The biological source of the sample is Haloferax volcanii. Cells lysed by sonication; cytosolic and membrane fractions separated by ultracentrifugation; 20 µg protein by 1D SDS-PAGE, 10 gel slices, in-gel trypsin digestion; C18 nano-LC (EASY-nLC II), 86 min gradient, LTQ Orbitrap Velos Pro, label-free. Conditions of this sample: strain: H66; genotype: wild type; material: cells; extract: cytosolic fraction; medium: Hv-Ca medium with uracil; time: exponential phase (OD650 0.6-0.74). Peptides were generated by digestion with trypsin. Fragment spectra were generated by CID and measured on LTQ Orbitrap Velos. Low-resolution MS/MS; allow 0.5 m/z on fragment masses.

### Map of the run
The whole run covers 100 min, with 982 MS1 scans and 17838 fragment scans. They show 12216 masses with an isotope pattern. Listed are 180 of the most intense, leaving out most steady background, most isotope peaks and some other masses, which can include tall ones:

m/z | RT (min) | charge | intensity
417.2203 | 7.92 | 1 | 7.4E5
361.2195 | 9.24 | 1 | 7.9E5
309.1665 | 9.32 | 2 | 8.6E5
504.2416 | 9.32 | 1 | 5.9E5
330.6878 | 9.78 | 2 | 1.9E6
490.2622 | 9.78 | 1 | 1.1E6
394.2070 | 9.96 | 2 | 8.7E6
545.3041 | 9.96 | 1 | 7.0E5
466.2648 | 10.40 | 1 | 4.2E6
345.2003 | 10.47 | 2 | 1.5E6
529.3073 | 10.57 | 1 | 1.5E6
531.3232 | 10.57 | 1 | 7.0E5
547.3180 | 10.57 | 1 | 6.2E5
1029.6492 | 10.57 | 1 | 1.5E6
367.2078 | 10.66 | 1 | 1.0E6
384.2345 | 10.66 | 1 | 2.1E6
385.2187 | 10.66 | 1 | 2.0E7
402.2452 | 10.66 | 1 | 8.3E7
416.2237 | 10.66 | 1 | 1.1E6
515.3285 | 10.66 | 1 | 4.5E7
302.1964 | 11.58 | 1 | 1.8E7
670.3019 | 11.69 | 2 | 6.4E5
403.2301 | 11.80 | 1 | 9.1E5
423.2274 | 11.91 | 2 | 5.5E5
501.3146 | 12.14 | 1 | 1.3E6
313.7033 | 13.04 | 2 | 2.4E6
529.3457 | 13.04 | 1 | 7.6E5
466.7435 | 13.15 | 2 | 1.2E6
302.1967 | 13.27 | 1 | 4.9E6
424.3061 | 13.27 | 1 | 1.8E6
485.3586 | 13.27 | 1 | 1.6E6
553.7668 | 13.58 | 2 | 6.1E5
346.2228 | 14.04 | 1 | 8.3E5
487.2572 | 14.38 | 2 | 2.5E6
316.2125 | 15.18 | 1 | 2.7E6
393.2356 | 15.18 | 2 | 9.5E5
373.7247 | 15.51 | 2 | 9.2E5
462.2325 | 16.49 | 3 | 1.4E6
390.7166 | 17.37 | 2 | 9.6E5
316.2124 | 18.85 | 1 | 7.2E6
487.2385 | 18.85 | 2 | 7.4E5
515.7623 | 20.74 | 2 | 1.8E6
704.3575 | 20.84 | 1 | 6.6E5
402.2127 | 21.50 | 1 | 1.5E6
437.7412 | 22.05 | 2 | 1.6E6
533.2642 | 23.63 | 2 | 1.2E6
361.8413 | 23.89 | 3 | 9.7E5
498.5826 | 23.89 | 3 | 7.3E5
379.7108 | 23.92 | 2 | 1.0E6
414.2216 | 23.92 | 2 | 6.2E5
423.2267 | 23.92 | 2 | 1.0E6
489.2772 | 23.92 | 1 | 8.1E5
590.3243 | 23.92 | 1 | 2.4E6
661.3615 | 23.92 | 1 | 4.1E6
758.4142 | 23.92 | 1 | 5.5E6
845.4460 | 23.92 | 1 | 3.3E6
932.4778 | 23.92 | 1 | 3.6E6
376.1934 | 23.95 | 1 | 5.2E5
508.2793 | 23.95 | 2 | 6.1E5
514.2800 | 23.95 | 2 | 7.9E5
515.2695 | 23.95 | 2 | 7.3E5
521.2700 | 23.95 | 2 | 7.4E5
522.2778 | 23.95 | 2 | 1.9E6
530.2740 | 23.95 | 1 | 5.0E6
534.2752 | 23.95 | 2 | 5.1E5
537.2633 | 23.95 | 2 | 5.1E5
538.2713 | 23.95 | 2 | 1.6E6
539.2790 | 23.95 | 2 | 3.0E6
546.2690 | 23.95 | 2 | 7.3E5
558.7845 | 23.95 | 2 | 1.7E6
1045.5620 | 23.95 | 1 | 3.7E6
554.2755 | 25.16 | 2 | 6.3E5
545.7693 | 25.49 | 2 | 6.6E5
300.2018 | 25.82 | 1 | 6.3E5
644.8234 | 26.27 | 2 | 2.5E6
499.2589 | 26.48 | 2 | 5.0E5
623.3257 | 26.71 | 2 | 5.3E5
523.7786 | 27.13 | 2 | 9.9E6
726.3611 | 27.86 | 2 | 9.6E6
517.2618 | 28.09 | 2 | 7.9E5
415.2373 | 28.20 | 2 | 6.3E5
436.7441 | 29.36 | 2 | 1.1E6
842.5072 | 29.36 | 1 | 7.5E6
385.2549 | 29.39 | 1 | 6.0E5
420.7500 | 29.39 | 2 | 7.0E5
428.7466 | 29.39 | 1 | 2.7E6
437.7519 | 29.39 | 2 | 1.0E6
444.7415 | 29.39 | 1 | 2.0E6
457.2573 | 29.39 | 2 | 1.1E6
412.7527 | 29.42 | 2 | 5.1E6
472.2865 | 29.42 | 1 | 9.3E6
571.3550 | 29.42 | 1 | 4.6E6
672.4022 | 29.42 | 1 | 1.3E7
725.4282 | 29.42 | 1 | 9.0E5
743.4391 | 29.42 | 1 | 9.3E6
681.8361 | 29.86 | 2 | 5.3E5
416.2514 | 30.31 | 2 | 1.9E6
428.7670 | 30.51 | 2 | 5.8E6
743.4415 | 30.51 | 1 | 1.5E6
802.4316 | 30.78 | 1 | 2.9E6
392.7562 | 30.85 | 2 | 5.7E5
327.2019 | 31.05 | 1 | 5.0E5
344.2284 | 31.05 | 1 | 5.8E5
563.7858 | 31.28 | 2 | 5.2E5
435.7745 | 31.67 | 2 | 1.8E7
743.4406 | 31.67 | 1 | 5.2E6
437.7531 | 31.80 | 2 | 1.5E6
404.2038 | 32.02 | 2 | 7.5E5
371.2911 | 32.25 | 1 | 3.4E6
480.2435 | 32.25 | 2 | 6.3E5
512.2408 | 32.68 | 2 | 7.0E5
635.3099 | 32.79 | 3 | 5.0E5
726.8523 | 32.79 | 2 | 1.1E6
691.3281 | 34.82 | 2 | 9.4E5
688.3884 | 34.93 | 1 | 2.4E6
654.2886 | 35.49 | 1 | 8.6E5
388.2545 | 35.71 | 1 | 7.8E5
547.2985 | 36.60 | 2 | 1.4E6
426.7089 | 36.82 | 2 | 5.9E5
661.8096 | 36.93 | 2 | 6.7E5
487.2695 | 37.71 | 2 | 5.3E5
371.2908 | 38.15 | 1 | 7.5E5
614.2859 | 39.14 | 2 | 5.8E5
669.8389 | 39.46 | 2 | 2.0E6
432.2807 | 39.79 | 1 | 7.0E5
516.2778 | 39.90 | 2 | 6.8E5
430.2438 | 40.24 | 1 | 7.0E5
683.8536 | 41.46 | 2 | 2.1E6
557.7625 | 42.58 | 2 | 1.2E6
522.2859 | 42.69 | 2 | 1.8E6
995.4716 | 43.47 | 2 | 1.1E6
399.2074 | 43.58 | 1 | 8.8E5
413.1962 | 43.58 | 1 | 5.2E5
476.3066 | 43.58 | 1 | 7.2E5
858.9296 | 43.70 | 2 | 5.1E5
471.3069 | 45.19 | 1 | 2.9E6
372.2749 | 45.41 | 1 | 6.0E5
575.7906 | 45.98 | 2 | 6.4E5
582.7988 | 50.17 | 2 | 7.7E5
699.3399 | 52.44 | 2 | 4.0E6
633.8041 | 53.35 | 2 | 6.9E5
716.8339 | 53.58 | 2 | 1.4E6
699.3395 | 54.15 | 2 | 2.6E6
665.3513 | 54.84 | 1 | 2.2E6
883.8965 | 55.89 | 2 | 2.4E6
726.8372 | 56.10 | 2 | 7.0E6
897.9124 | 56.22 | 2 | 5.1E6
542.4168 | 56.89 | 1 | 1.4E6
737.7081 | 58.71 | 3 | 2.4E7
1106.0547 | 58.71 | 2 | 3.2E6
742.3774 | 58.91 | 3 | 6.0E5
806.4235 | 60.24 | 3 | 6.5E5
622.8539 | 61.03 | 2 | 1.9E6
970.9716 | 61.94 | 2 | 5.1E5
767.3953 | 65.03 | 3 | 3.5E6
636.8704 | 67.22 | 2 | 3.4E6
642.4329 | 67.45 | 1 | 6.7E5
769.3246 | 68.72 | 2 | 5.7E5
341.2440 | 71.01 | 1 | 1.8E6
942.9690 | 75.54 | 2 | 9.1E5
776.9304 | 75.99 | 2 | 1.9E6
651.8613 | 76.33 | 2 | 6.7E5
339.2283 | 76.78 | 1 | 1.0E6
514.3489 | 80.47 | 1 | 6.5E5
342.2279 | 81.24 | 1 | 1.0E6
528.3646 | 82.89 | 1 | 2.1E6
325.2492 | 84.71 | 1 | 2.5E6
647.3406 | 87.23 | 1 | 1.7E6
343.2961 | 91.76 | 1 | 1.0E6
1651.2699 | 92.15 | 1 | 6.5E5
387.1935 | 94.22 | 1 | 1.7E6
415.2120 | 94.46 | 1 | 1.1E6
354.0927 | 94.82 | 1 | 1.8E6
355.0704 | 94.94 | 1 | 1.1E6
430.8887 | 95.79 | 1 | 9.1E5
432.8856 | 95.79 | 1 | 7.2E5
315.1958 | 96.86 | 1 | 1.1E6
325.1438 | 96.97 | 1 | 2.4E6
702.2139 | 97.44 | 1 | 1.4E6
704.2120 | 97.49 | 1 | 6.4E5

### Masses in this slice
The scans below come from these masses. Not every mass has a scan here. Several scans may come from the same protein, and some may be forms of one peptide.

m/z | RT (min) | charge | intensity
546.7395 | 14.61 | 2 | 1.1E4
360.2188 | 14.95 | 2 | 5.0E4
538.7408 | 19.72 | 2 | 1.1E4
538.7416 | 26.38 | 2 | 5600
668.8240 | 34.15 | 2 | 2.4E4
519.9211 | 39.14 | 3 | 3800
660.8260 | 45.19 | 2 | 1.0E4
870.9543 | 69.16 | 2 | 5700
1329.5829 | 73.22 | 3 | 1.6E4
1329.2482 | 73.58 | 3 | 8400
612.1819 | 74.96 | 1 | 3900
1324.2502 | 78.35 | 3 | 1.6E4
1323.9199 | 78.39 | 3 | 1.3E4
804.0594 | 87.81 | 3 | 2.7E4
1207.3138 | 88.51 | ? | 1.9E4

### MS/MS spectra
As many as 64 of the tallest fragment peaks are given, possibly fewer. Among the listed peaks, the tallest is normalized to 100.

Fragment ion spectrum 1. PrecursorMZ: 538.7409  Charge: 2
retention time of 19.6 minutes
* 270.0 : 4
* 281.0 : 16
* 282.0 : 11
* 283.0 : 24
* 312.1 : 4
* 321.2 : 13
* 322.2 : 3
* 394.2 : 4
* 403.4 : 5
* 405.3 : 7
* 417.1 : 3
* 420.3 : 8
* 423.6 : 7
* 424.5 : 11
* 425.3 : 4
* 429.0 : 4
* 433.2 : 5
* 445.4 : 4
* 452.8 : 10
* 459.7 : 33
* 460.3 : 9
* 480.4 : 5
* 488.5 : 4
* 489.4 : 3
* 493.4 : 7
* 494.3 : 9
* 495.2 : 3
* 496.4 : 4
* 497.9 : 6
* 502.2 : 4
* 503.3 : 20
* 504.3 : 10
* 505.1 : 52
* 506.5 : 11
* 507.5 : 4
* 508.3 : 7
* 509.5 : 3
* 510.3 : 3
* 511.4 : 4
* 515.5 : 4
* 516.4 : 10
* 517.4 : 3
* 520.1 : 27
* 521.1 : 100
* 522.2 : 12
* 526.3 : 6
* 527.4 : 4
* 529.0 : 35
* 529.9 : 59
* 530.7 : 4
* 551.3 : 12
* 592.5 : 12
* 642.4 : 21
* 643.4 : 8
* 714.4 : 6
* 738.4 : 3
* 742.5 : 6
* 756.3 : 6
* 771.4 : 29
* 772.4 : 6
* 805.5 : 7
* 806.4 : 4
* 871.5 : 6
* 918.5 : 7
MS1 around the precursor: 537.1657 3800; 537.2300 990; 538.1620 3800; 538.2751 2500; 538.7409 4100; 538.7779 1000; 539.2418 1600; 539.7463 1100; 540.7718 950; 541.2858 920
Annotation:
321.2 y3 +SSK
420.3 y4 +V
551.3 y5 +M
714.4 y6 +Y
771.4 y7 +G
918.5 y8 +M[Oxidation]
459.7 y8^2+
503.3 y9^2+ +S
526.3 b5
756.3 b7 +MV
508.3 b5-H2O
738.4 b7-H2O
529.9 prec-H2O^2+
772.4 y7 isotope
Plausible peptides: {"ASM[Oxidation]GYMVSSK": "very high"}
From: Proteasome subunit beta (psmB, D4GYZ1)

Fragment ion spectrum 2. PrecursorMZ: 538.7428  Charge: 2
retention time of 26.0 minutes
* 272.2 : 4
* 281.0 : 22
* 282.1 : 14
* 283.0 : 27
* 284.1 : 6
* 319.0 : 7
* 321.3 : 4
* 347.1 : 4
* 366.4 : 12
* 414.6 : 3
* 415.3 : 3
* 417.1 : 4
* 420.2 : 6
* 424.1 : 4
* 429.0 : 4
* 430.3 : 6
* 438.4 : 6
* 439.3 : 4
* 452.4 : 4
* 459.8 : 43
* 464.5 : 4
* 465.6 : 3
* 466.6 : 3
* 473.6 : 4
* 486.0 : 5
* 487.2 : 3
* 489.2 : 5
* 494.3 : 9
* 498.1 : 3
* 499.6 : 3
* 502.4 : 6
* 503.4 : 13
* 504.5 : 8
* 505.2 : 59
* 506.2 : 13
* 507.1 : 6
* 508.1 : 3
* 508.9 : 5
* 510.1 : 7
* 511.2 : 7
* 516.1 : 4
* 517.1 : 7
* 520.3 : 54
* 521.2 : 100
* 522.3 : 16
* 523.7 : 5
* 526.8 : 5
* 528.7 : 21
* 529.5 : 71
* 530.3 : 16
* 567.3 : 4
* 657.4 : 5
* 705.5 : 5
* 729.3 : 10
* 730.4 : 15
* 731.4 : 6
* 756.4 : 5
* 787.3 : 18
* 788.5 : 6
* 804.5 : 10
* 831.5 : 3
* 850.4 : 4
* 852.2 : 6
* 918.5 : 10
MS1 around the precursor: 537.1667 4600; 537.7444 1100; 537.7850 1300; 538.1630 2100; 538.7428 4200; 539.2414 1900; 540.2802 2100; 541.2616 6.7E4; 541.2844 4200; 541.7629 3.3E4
Same precursor as scan 1, but 6 min later. A modification may sit on another residue here, which would move the fragments between the two sites. Recurring here: that scan's b7, y3, y4, y8, y8^2+ and y9^2+.
Annotation:
321.3 y3 +SSK
420.2 y4 +V
567.3 y5 +M[Oxidation]
730.4 y6 +Y
787.3 y7 +G
918.5 y8 +M
459.8 y8^2+
503.4 y9^2+ +S
347.1 b4
510.1 b5 +Y
756.4 b7 +M[Oxidation]V
494.3 y9-H2O^2+
272.2 b3-H2O
529.5 prec-H2O^2+
731.4 y6 isotope
788.5 y7 isotope
Plausible peptides: {"ASMGYM[Oxidation]VSSK": "very high"}
From: Proteasome subunit beta (psmB, D4GYZ1)

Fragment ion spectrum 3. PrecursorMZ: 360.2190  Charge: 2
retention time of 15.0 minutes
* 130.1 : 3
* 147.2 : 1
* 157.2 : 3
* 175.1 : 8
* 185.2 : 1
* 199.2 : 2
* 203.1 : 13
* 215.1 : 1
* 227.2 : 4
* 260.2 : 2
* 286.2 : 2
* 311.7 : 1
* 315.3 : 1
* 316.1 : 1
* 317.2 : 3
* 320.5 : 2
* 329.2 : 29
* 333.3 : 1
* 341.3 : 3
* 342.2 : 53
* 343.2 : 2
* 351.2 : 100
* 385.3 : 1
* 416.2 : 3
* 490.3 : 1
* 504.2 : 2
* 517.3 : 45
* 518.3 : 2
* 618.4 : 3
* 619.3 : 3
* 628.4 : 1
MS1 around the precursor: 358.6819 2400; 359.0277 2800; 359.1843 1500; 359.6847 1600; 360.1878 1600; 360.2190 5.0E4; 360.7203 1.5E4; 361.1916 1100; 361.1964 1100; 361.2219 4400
Annotation:
260.2 y2 +IK
317.2 y3 +G
416.2 y4 +V
517.3 y5 +T
618.4 y6 +T
203.1 b2 +TT
130.1 y1-NH3
175.1 a2
351.2 prec-H2O^2+
518.3 y5 isotope
Plausible peptides: {"TTTVGIK": "very high"}
From: Proteasome subunit beta (psmB, D4GYZ1)

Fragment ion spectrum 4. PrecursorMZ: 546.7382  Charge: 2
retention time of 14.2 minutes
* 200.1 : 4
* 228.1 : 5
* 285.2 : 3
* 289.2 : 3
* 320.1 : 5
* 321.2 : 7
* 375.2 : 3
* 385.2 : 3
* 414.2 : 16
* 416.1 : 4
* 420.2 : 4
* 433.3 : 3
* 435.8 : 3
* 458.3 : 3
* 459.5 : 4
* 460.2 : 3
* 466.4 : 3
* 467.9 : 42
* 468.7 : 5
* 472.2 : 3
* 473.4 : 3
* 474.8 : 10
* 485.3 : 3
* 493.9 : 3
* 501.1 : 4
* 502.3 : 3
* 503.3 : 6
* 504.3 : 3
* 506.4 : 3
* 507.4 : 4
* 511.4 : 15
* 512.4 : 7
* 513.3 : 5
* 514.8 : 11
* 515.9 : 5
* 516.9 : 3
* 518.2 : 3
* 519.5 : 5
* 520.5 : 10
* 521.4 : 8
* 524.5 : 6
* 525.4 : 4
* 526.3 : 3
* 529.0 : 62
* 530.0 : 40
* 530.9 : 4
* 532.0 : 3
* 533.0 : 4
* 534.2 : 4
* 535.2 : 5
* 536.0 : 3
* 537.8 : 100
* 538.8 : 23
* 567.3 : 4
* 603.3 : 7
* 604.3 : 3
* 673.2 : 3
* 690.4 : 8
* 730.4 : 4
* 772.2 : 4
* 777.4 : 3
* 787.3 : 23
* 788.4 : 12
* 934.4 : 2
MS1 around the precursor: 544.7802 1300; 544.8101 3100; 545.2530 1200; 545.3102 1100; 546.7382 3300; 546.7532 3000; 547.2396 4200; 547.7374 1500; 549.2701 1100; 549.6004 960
Relative to scan 2, this peptide measures about 15.99 Da heavier. Shared peaks include that scan's y3, y4, y5, y6 and y7. Moved by the same mass, divided by the ion's charge: scan 2's b7 to 772.2, y8 to 934.4, y8^2+ to 467.9, y9^2+ to 511.4.
Annotation:
321.2 y3 +SSK
420.2 y4 +V
567.3 y5 +M[Oxidation]
730.4 y6 +Y
787.3 y7 +G
934.4 y8 +M[Oxidation]
467.9 y8^2+
511.4 y9^2+ +S
673.2 b6
772.2 b7 +V
537.8 prec-H2O^2+
788.4 y7 isotope
Plausible peptides: {"ASM[Oxidation]GYM[Oxidation]VSSK": "very high"}
From: Proteasome subunit beta (psmB, D4GYZ1)

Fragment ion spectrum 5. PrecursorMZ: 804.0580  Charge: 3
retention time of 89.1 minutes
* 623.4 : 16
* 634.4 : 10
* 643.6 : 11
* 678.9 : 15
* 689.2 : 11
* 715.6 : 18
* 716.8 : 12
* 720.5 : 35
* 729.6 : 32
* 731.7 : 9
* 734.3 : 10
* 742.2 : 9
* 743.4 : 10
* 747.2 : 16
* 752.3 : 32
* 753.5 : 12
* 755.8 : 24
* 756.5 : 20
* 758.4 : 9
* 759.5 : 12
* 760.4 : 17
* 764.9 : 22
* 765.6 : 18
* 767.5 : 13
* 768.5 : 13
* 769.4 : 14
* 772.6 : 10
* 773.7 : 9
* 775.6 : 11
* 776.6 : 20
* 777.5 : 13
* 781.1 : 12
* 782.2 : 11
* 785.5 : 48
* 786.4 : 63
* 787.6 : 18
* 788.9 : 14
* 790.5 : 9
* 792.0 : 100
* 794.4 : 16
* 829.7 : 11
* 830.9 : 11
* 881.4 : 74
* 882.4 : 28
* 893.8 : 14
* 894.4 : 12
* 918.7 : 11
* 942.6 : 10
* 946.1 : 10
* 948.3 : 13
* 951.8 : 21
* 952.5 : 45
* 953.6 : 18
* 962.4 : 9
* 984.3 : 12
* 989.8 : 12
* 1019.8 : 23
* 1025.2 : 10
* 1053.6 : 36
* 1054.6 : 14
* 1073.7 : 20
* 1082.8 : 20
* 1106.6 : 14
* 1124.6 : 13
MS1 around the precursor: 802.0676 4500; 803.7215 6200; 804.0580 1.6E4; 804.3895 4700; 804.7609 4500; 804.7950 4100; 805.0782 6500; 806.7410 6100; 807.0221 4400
Annotation:
623.4 y5
752.3 y6 +E
881.4 y7 +E
952.5 y8 +A
1053.6 y9 +T
1124.6 y10 +A
643.6 b13^2+
678.9 b14^2+ +A
729.6 b15^2+ +T
829.7 b17^2+ +AE
1025.2 b20^2+ +EDF
1082.8 b21^2+ +D
1106.6 y10-H2O
720.5 b15-H2O^2+
942.6 b9-NH3 or b19-H2O^2+
753.5 y6 isotope
882.4 y7 isotope
953.6 y8 isotope
Plausible peptides: {"EKDGVLM[Oxidation]GLLAAAATAEEDFDAR with an M+1 precursor": "very high"}
From: Phosphoglucomutase/phosphomannomutase family protein (JK351_05565, A0A8T5CJY9)

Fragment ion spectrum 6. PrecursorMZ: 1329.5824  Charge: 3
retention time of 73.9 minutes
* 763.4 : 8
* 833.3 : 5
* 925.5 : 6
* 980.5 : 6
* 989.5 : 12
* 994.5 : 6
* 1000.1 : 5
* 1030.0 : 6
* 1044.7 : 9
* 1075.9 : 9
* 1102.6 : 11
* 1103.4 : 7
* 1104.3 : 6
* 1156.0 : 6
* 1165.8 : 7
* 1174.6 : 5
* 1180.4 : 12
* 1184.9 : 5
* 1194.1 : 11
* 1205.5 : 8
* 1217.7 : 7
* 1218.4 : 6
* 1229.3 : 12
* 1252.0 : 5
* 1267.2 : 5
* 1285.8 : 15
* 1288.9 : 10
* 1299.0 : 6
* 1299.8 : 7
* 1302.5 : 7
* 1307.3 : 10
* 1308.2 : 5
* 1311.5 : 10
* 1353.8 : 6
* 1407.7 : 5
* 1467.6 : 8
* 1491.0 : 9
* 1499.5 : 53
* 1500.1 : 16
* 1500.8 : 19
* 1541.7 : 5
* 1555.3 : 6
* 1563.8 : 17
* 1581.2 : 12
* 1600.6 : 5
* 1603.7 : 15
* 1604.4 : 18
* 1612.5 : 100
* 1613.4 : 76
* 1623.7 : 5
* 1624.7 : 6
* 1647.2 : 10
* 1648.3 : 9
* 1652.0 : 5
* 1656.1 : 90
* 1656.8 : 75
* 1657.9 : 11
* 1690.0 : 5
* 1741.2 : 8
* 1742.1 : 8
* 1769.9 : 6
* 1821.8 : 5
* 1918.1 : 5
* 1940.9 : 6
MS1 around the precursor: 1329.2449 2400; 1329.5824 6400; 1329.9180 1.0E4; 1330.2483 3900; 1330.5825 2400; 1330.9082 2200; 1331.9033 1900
Annotation: no ion series assigned
Plausible peptides: unknown

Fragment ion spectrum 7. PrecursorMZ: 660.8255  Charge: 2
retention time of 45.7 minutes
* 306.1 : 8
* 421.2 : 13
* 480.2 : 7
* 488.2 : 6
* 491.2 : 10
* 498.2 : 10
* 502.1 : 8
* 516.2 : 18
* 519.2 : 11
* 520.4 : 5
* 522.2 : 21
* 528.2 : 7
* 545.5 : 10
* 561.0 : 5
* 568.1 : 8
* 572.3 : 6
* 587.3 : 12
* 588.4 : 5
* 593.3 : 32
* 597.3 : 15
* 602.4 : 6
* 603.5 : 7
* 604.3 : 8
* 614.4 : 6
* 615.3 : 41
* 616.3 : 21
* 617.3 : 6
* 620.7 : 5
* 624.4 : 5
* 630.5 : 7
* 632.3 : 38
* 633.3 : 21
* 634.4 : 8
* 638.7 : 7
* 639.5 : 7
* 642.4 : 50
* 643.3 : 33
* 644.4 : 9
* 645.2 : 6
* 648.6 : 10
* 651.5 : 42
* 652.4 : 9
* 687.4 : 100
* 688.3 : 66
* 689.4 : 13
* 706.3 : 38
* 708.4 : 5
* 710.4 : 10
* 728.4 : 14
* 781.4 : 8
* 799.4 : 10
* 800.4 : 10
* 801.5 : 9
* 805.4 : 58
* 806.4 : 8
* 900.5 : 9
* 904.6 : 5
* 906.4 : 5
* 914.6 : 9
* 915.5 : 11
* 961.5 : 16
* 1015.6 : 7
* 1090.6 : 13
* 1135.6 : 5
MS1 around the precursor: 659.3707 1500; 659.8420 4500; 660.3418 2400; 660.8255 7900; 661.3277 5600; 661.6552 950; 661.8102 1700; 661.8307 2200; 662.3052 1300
Annotation:
306.1 y2 +MR
421.2 y3 +D
522.2 y4 +T
593.3 y5 +A
706.3 y6 +L
805.4 y7 +V
904.6 y8 +V
961.5 y9 +G
1090.6 y10 +E
516.2 b5
615.3 b6 +V
728.4 b7 +L
799.4 b8 +A
900.5 b9 +T
1015.6 b10 +D
498.2 b5-H2O
597.3 b6-H2O
710.4 b7-H2O
781.4 b8-H2O
488.2 a5
587.3 a6
651.5 prec-H2O^2+
616.3 b6 isotope
806.4 y7 isotope
Plausible peptides: {"TEEGVVLATDMR": "very high"}
From: Proteasome subunit beta (psmB, D4GYZ1)

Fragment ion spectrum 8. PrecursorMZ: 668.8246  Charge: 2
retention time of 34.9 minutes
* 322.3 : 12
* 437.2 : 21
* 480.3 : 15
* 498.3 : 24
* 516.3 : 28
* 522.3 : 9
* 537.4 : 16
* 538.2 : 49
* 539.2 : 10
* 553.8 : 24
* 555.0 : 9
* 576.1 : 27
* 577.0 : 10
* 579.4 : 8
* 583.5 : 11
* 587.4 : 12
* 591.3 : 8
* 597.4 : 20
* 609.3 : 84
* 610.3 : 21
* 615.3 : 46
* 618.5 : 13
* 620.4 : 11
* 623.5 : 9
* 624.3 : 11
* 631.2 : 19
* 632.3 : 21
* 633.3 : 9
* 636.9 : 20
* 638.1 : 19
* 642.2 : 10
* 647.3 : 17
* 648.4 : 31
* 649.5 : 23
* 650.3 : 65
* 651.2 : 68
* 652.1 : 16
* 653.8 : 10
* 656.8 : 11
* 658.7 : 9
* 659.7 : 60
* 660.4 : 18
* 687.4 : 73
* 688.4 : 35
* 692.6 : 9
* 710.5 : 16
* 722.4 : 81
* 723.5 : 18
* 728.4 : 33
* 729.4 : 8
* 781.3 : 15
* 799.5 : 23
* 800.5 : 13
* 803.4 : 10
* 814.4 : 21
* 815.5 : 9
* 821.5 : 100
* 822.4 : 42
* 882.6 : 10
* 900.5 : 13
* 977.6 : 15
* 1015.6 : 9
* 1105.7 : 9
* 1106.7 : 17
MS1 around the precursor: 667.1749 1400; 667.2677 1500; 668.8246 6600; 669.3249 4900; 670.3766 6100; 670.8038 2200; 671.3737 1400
Relative to scan 7, the neutral mass is about 16.00 Da heavier. Recurring here: scan 7's b5, b6, b7, b8, b9 and b10. Moved by the same mass: that scan's y2 to 322.3, y3 to 437.2, y4 to 538.2, y5 to 609.3, y6 to 722.4.
Annotation:
322.3 y2 +M[Oxidation]R
437.2 y3 +D
538.2 y4 +T
609.3 y5 +A
722.4 y6 +L
821.5 y7 +V
977.6 y9 +GV
1106.7 y10 +E
553.8 y10^2+
618.5 y11^2+ +E
516.3 b5
615.3 b6 +V
728.4 b7 +L
799.5 b8 +A
900.5 b9 +T
1015.6 b10 +D
591.3 y5-H2O
803.4 y7-H2O
498.3 b5-H2O
597.4 b6-H2O
710.5 b7-H2O
587.4 a6
659.7 prec-H2O^2+
539.2 y4 isotope
610.3 y5 isotope
723.5 y6 isotope
729.4 b7 isotope
800.5 b8 isotope
822.4 y7 isotope
Plausible peptides: {"TEEGVVLATDM[Oxidation]R": "very high"}
From: Proteasome subunit beta (psmB, D4GYZ1)

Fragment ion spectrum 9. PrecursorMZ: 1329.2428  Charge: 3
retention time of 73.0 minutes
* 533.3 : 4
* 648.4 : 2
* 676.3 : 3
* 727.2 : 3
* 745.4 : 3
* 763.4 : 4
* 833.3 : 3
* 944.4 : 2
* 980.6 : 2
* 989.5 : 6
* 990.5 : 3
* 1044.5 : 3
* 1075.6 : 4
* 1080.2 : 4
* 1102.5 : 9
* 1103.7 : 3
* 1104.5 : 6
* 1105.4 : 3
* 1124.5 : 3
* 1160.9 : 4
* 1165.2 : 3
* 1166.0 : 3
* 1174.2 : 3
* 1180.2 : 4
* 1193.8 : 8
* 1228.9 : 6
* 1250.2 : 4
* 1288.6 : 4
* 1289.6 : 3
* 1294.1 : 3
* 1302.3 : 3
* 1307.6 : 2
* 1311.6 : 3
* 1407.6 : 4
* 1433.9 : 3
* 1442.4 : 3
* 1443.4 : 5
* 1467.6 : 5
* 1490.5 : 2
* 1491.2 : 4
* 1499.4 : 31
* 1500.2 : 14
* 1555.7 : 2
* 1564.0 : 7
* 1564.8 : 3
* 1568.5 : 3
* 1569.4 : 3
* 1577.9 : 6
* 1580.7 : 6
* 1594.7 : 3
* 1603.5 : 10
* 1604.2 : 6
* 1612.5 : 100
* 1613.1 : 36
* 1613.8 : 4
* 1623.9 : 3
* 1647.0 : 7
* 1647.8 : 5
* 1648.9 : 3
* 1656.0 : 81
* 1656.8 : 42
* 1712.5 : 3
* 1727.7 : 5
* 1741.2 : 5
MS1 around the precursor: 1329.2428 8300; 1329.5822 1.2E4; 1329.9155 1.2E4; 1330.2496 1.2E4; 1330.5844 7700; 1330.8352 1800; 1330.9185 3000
Annotation:
533.3 y5
648.4 y6 +D
833.3 y8 +AN
1102.5 y11 +LGV
1288.6 y13 +AD
944.4 y18^2+
1044.5 y20^2+ +EA
1080.2 y21^2+ +A
1165.2 y23^2+ +GL
1250.2 y25^2+ +LG
1612.5 y32^2+
1656.0 y33^2+ +S
1712.5 y34^2+ +I
676.3 b7
763.4 b8 +S
1613.1 b33^2+
1603.5 y32-H2O^2+
1499.4 y30^2+ or b30^2+
1103.7 y11 isotope
1289.6 y13 isotope
Plausible peptides: {"DADFGGISPEPSAENLGGLAEAM[Oxidation]AEHDADLGVANDGDADR": "very high"}
From: Phosphoglucomutase/phosphomannomutase family protein (JK351_05565, A0A8T5CJY9)

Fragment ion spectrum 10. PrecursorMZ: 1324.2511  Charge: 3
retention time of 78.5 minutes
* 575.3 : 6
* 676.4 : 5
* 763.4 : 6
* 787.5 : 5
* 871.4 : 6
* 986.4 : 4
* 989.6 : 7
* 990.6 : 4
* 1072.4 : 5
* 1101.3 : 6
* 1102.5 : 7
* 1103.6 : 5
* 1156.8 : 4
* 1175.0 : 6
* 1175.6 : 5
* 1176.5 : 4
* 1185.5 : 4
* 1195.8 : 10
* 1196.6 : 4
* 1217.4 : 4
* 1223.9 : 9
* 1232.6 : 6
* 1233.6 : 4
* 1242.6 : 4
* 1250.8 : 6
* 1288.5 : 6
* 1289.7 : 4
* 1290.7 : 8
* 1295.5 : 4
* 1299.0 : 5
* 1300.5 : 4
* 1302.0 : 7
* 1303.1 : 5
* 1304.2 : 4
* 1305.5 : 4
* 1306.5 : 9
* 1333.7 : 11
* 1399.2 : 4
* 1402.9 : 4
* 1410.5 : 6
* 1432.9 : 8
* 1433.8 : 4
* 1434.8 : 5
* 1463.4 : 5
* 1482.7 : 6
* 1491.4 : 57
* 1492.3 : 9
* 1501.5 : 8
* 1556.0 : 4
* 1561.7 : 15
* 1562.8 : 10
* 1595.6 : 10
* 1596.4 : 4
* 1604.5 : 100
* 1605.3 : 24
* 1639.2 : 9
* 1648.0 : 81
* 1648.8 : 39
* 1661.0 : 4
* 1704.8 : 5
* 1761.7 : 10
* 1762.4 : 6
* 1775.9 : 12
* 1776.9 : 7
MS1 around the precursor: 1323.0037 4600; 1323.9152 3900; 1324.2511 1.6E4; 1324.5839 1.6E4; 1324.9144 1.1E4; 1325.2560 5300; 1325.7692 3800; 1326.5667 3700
Annotation:
1102.5 y11
1072.4 y21^2+
1399.2 y28^2+
1556.0 y31^2+ +EPS
1604.5 y32^2+ +P
1648.0 y33^2+ +S
1761.7 y36^2+ +GGI
1223.9 y37^3+ +F
676.4 b7
763.4 b8 +S
1434.8 b29^2+
1639.2 y33-H2O^2+
1491.4 y30^2+ or b30^2+
1103.6 y11 isotope
Plausible peptides: {"DADFGGISPEPSAENLGGLAEAMAEHDADLGVANDGDADR with an M+1 precursor": "low", "DADFGGISPEPSAEN[Deamidated]LGGLAEAMAEHDADLGVANDGDADR": "very low", "DADFGGISPEPSAENLGGLAEAMAEHDADLGVAN[Deamidated]DGDADR": "very low"}
Either deamidation, or the instrument picked a heavier isotope.
From: Phosphoglucomutase/phosphomannomutase family protein (JK351_05565, A0A8T5CJY9)

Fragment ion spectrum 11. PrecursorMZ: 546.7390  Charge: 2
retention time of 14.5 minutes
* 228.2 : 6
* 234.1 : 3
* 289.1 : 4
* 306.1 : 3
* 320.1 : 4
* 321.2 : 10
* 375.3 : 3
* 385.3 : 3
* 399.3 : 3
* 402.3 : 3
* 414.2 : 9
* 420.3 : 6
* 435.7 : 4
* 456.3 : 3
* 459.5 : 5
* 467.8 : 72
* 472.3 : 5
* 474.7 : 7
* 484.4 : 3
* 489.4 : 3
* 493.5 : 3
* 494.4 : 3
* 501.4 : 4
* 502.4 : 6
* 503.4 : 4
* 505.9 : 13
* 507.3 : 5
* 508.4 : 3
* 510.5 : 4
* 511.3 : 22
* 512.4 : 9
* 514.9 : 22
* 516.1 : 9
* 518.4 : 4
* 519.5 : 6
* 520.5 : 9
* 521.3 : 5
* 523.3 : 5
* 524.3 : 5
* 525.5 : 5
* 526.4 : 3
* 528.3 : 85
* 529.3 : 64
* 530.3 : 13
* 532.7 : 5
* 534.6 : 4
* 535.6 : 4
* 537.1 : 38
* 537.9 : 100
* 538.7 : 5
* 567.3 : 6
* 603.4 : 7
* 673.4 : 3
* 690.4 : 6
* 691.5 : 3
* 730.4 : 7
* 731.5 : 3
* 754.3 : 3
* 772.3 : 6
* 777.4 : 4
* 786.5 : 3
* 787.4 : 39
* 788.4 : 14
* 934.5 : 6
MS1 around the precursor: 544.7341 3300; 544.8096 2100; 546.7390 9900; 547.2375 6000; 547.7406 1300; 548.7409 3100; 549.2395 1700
The same precursor as scan 4 and at about the same time. Recurring here: that scan's y3, y4, y5, y6, y7, y8, y8^2+ and y9^2+.
Annotation:
234.1 y2 +SK
321.2 y3 +S
420.3 y4 +V
567.3 y5 +M[Oxidation]
730.4 y6 +Y
787.4 y7 +G
934.5 y8 +M[Oxidation]
467.8 y8^2+
511.3 y9^2+ +S
306.1 b3 +ASM[Oxidation]
673.4 b6 +GYM[Oxidation]
772.3 b7 +V
402.3 y4-H2O
754.3 b7-H2O
537.9 prec-H2O^2+
731.5 y6 isotope
788.4 y7 isotope
Plausible peptides: {"ASM[Oxidation]GYM[Oxidation]VSSK": "very high"}
From: Proteasome subunit beta (psmB, D4GYZ1)

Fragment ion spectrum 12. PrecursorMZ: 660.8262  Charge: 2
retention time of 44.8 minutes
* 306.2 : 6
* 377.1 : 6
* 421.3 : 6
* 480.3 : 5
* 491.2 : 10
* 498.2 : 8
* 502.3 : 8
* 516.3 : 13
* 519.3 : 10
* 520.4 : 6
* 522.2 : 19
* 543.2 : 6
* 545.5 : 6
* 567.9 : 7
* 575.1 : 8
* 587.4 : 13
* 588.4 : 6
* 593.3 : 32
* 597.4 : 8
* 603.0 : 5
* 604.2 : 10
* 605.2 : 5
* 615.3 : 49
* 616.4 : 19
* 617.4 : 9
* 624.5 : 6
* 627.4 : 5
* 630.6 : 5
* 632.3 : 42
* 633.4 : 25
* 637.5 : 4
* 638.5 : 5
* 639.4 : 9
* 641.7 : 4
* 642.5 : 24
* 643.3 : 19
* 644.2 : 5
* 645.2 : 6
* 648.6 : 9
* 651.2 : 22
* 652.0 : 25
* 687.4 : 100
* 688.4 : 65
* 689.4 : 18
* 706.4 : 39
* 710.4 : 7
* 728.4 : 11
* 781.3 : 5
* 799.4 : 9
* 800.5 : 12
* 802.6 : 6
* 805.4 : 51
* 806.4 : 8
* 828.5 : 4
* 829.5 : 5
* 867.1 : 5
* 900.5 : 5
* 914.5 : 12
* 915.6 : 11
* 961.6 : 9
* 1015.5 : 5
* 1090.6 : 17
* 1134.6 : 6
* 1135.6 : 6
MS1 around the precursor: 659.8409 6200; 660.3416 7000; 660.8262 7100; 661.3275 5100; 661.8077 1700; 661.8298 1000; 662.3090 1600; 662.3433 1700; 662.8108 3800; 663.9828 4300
Same precursor as scan 7. The peaks in common include scan 7's y2, y3, y4, y5, y6, y7, y9 and y10.
Annotation:
306.2 y2 +MR
421.3 y3 +D
522.2 y4 +T
593.3 y5 +A
706.4 y6 +L
805.4 y7 +V
961.6 y9 +GV
1090.6 y10 +E
516.3 b5
615.3 b6 +V
728.4 b7 +L
799.4 b8 +A
900.5 b9 +T
1015.5 b10 +D
498.2 b5-H2O
597.4 b6-H2O
710.4 b7-H2O
781.3 b8-H2O
652.0 prec-H2O^2+
616.4 b6 isotope
806.4 y7 isotope
Plausible peptides: {"TEEGVVLATDMR": "very high"}
From: Proteasome subunit beta (psmB, D4GYZ1)

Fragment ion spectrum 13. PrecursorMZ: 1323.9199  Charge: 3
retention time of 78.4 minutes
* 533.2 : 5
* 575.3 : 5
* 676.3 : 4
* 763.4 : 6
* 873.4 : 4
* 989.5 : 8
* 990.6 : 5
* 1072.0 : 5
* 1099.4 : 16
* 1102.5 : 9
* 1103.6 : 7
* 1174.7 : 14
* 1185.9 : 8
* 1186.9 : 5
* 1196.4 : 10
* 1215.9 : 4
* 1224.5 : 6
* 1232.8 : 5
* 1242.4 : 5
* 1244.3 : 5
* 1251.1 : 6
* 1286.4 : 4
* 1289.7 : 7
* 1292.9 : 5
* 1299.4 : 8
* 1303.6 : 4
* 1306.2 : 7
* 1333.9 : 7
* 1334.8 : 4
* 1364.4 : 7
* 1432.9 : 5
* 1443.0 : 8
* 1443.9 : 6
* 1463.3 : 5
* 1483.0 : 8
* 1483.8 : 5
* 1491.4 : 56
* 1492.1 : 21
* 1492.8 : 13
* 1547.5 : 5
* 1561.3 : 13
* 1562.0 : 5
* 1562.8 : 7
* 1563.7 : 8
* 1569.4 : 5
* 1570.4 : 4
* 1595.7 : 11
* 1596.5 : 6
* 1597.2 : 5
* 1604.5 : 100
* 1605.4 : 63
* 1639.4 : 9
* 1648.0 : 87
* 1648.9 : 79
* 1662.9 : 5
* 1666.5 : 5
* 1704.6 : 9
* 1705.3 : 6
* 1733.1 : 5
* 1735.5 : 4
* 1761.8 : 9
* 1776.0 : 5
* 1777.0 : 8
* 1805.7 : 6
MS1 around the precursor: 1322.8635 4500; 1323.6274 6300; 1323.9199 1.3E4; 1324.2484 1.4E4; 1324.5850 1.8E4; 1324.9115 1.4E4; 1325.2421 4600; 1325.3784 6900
Relative to scan 9, the neutral mass is about 15.97 Da lighter. The peaks in common include scan 9's b7, b8, y5 and y11. Shifted by that mass, divided by the ion's charge: that scan's y21^2+ to 1072.0, y25^2+ to 1242.4, y32^2+ to 1604.5, y33^2+ to 1648.0, y34^2+ to 1704.6.
Annotation:
533.2 y5
1102.5 y11
1072.0 y21^2+
1185.9 y24^2+ +GGL
1242.4 y25^2+ +L
1299.4 y26^2+ +N
1443.0 y29^2+ +SAE
1604.5 y32^2+ +PEP
1648.0 y33^2+ +S
1704.6 y34^2+ +I
1733.1 y35^2+ +G
1174.7 y36^3+ +G
676.3 b7
763.4 b8 +S
1215.9 b25^2+
1569.4 b32^2+
1491.4 y30^2+ or b30^2+
1103.6 y11 isotope
Plausible peptides: {"DADFGGISPEPSAENLGGLAEAMAEHDADLGVANDGDADR": "high"}
From: Phosphoglucomutase/phosphomannomutase family protein (JK351_05565, A0A8T5CJY9)

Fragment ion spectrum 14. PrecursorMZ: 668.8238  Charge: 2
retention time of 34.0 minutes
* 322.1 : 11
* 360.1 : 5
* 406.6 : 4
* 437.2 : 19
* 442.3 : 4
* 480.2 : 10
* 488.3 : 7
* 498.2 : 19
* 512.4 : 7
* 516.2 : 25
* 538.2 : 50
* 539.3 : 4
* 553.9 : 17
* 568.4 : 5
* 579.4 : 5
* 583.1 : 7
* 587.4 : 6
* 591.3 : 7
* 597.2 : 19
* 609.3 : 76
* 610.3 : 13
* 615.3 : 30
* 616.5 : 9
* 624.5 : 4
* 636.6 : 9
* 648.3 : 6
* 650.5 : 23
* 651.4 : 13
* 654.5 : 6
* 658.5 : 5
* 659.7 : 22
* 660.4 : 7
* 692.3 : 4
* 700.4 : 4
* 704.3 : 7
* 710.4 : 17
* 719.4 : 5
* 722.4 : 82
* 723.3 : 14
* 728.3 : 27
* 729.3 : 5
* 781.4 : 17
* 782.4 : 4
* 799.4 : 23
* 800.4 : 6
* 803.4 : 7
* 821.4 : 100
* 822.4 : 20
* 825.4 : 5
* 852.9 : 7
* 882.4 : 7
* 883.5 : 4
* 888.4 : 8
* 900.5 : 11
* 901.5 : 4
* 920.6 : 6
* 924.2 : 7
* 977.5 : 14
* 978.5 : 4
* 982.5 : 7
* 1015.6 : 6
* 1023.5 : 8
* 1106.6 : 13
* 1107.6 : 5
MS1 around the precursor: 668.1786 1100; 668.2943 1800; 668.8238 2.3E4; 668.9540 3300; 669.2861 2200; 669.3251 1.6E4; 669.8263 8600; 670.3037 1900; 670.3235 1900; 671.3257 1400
The same precursor as scan 8. The peaks in common include that scan's y3, y4, y5, y6, y7, y9, y10 and y10^2+.
Annotation:
322.1 y2 +M[Oxidation]R
437.2 y3 +D
538.2 y4 +T
609.3 y5 +A
722.4 y6 +L
821.4 y7 +V
920.6 y8 +V
977.5 y9 +G
1106.6 y10 +E
553.9 y10^2+
360.1 b3 +TEE
516.2 b5 +GV
615.3 b6 +V
728.3 b7 +L
799.4 b8 +A
900.5 b9 +T
1015.6 b10 +D
591.3 y5-H2O
704.3 y6-H2O
803.4 y7-H2O
480.2 y9-H2O^2+
498.2 b5-H2O
597.2 b6-H2O
710.4 b7-H2O
781.4 b8-H2O
882.4 b9-H2O
488.3 a5
700.4 a7
659.7 prec-H2O^2+
539.3 y4 isotope
610.3 y5 isotope
616.5 b6 isotope
723.3 y6 isotope
729.3 b7 isotope
782.4 b8-H2O isotope
800.4 b8 isotope
822.4 y7 isotope
883.5 b9-H2O isotope
901.5 b9 isotope
978.5 y9 isotope
1107.6 y10 isotope
Plausible peptides: {"TEEGVVLATDM[Oxidation]R": "very high"}
From: Proteasome subunit beta (psmB, D4GYZ1)

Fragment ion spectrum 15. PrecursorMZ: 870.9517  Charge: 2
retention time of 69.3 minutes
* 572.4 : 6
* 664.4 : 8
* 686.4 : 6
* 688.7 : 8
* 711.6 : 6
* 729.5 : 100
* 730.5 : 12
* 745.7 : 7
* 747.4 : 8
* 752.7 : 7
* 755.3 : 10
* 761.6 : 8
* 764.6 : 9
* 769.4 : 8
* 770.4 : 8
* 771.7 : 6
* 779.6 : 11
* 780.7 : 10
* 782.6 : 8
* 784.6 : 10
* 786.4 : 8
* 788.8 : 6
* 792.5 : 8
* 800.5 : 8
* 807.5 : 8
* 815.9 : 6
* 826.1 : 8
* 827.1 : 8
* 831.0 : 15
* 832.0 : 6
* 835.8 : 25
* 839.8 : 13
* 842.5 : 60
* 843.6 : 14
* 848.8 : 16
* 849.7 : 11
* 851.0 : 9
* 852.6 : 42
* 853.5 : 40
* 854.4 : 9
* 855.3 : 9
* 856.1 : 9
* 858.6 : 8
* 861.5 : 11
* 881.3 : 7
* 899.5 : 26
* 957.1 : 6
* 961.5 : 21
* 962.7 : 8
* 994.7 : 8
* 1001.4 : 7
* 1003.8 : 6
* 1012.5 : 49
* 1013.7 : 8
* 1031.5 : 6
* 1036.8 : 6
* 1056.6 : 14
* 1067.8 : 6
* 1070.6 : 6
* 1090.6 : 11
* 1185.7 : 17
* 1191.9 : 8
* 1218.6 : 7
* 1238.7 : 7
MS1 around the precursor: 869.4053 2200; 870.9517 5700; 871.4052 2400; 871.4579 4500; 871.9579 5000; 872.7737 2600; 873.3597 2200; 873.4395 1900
Annotation:
729.5 y7
842.5 y8 +L
1056.6 y10 +DV
1185.7 y11 +E
800.5 b7
899.5 b8 +V
1012.5 b9 +L
1238.7 b11 +PE
730.5 y7 isotope
843.6 y8 isotope
1013.7 b9 isotope
Plausible peptides: {"VIDDLEDVLPETVAGR": "high"}
From: Phosphoglucomutase/phosphomannomutase family protein (JK351_05565, A0A8T5CJY9)

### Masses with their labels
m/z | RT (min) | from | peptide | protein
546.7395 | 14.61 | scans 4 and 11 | ASM[Oxidation]GYM[Oxidation]VSSK | psmB
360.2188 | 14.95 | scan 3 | TTTVGIK | psmB
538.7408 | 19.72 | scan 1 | ASM[Oxidation]GYMVSSK | psmB
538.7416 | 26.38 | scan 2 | ASMGYM[Oxidation]VSSK | psmB
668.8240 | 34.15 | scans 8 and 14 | TEEGVVLATDM[Oxidation]R | psmB
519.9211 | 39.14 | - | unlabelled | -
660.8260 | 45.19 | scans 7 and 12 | TEEGVVLATDMR | psmB
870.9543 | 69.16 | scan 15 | VIDDLEDVLPETVAGR | Phosphoglucomutase/phosphomannomutase family protein (A0A8T5CJY9)
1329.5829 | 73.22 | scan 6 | unlabelled | -
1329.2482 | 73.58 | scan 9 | DADFGGISPEPSAENLGGLAEAM[Oxidation]AEHDADLGVANDGDADR | Phosphoglucomutase/phosphomannomutase family protein (A0A8T5CJY9)
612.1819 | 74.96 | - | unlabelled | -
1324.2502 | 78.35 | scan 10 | DADFGGISPEPSAENLGGLAEAMAEHDADLGVANDGDADR with an M+1 precursor (uncertain) | Phosphoglucomutase/phosphomannomutase family protein (A0A8T5CJY9)
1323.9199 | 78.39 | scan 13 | DADFGGISPEPSAENLGGLAEAMAEHDADLGVANDGDADR | Phosphoglucomutase/phosphomannomutase family protein (A0A8T5CJY9)
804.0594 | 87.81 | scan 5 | EKDGVLM[Oxidation]GLLAAAATAEEDFDAR with an M+1 precursor | Phosphoglucomutase/phosphomannomutase family protein (A0A8T5CJY9)
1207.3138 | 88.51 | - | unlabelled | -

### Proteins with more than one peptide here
- Scans 1, 2, 3, 4, 7, 8, 11, 12 and 14: 3 peptides of Proteasome subunit beta (psmB, D4GYZ1). These scans cover residues 50-78 of its 243 residues.
- Scans 5, 9, 10, 13 and 15: 3 peptides of Phosphoglucomutase/phosphomannomutase family protein (JK351_05565, A0A8T5CJY9). These scans cover residues 204-243, 333-355 and 383-398 of its 457 residues.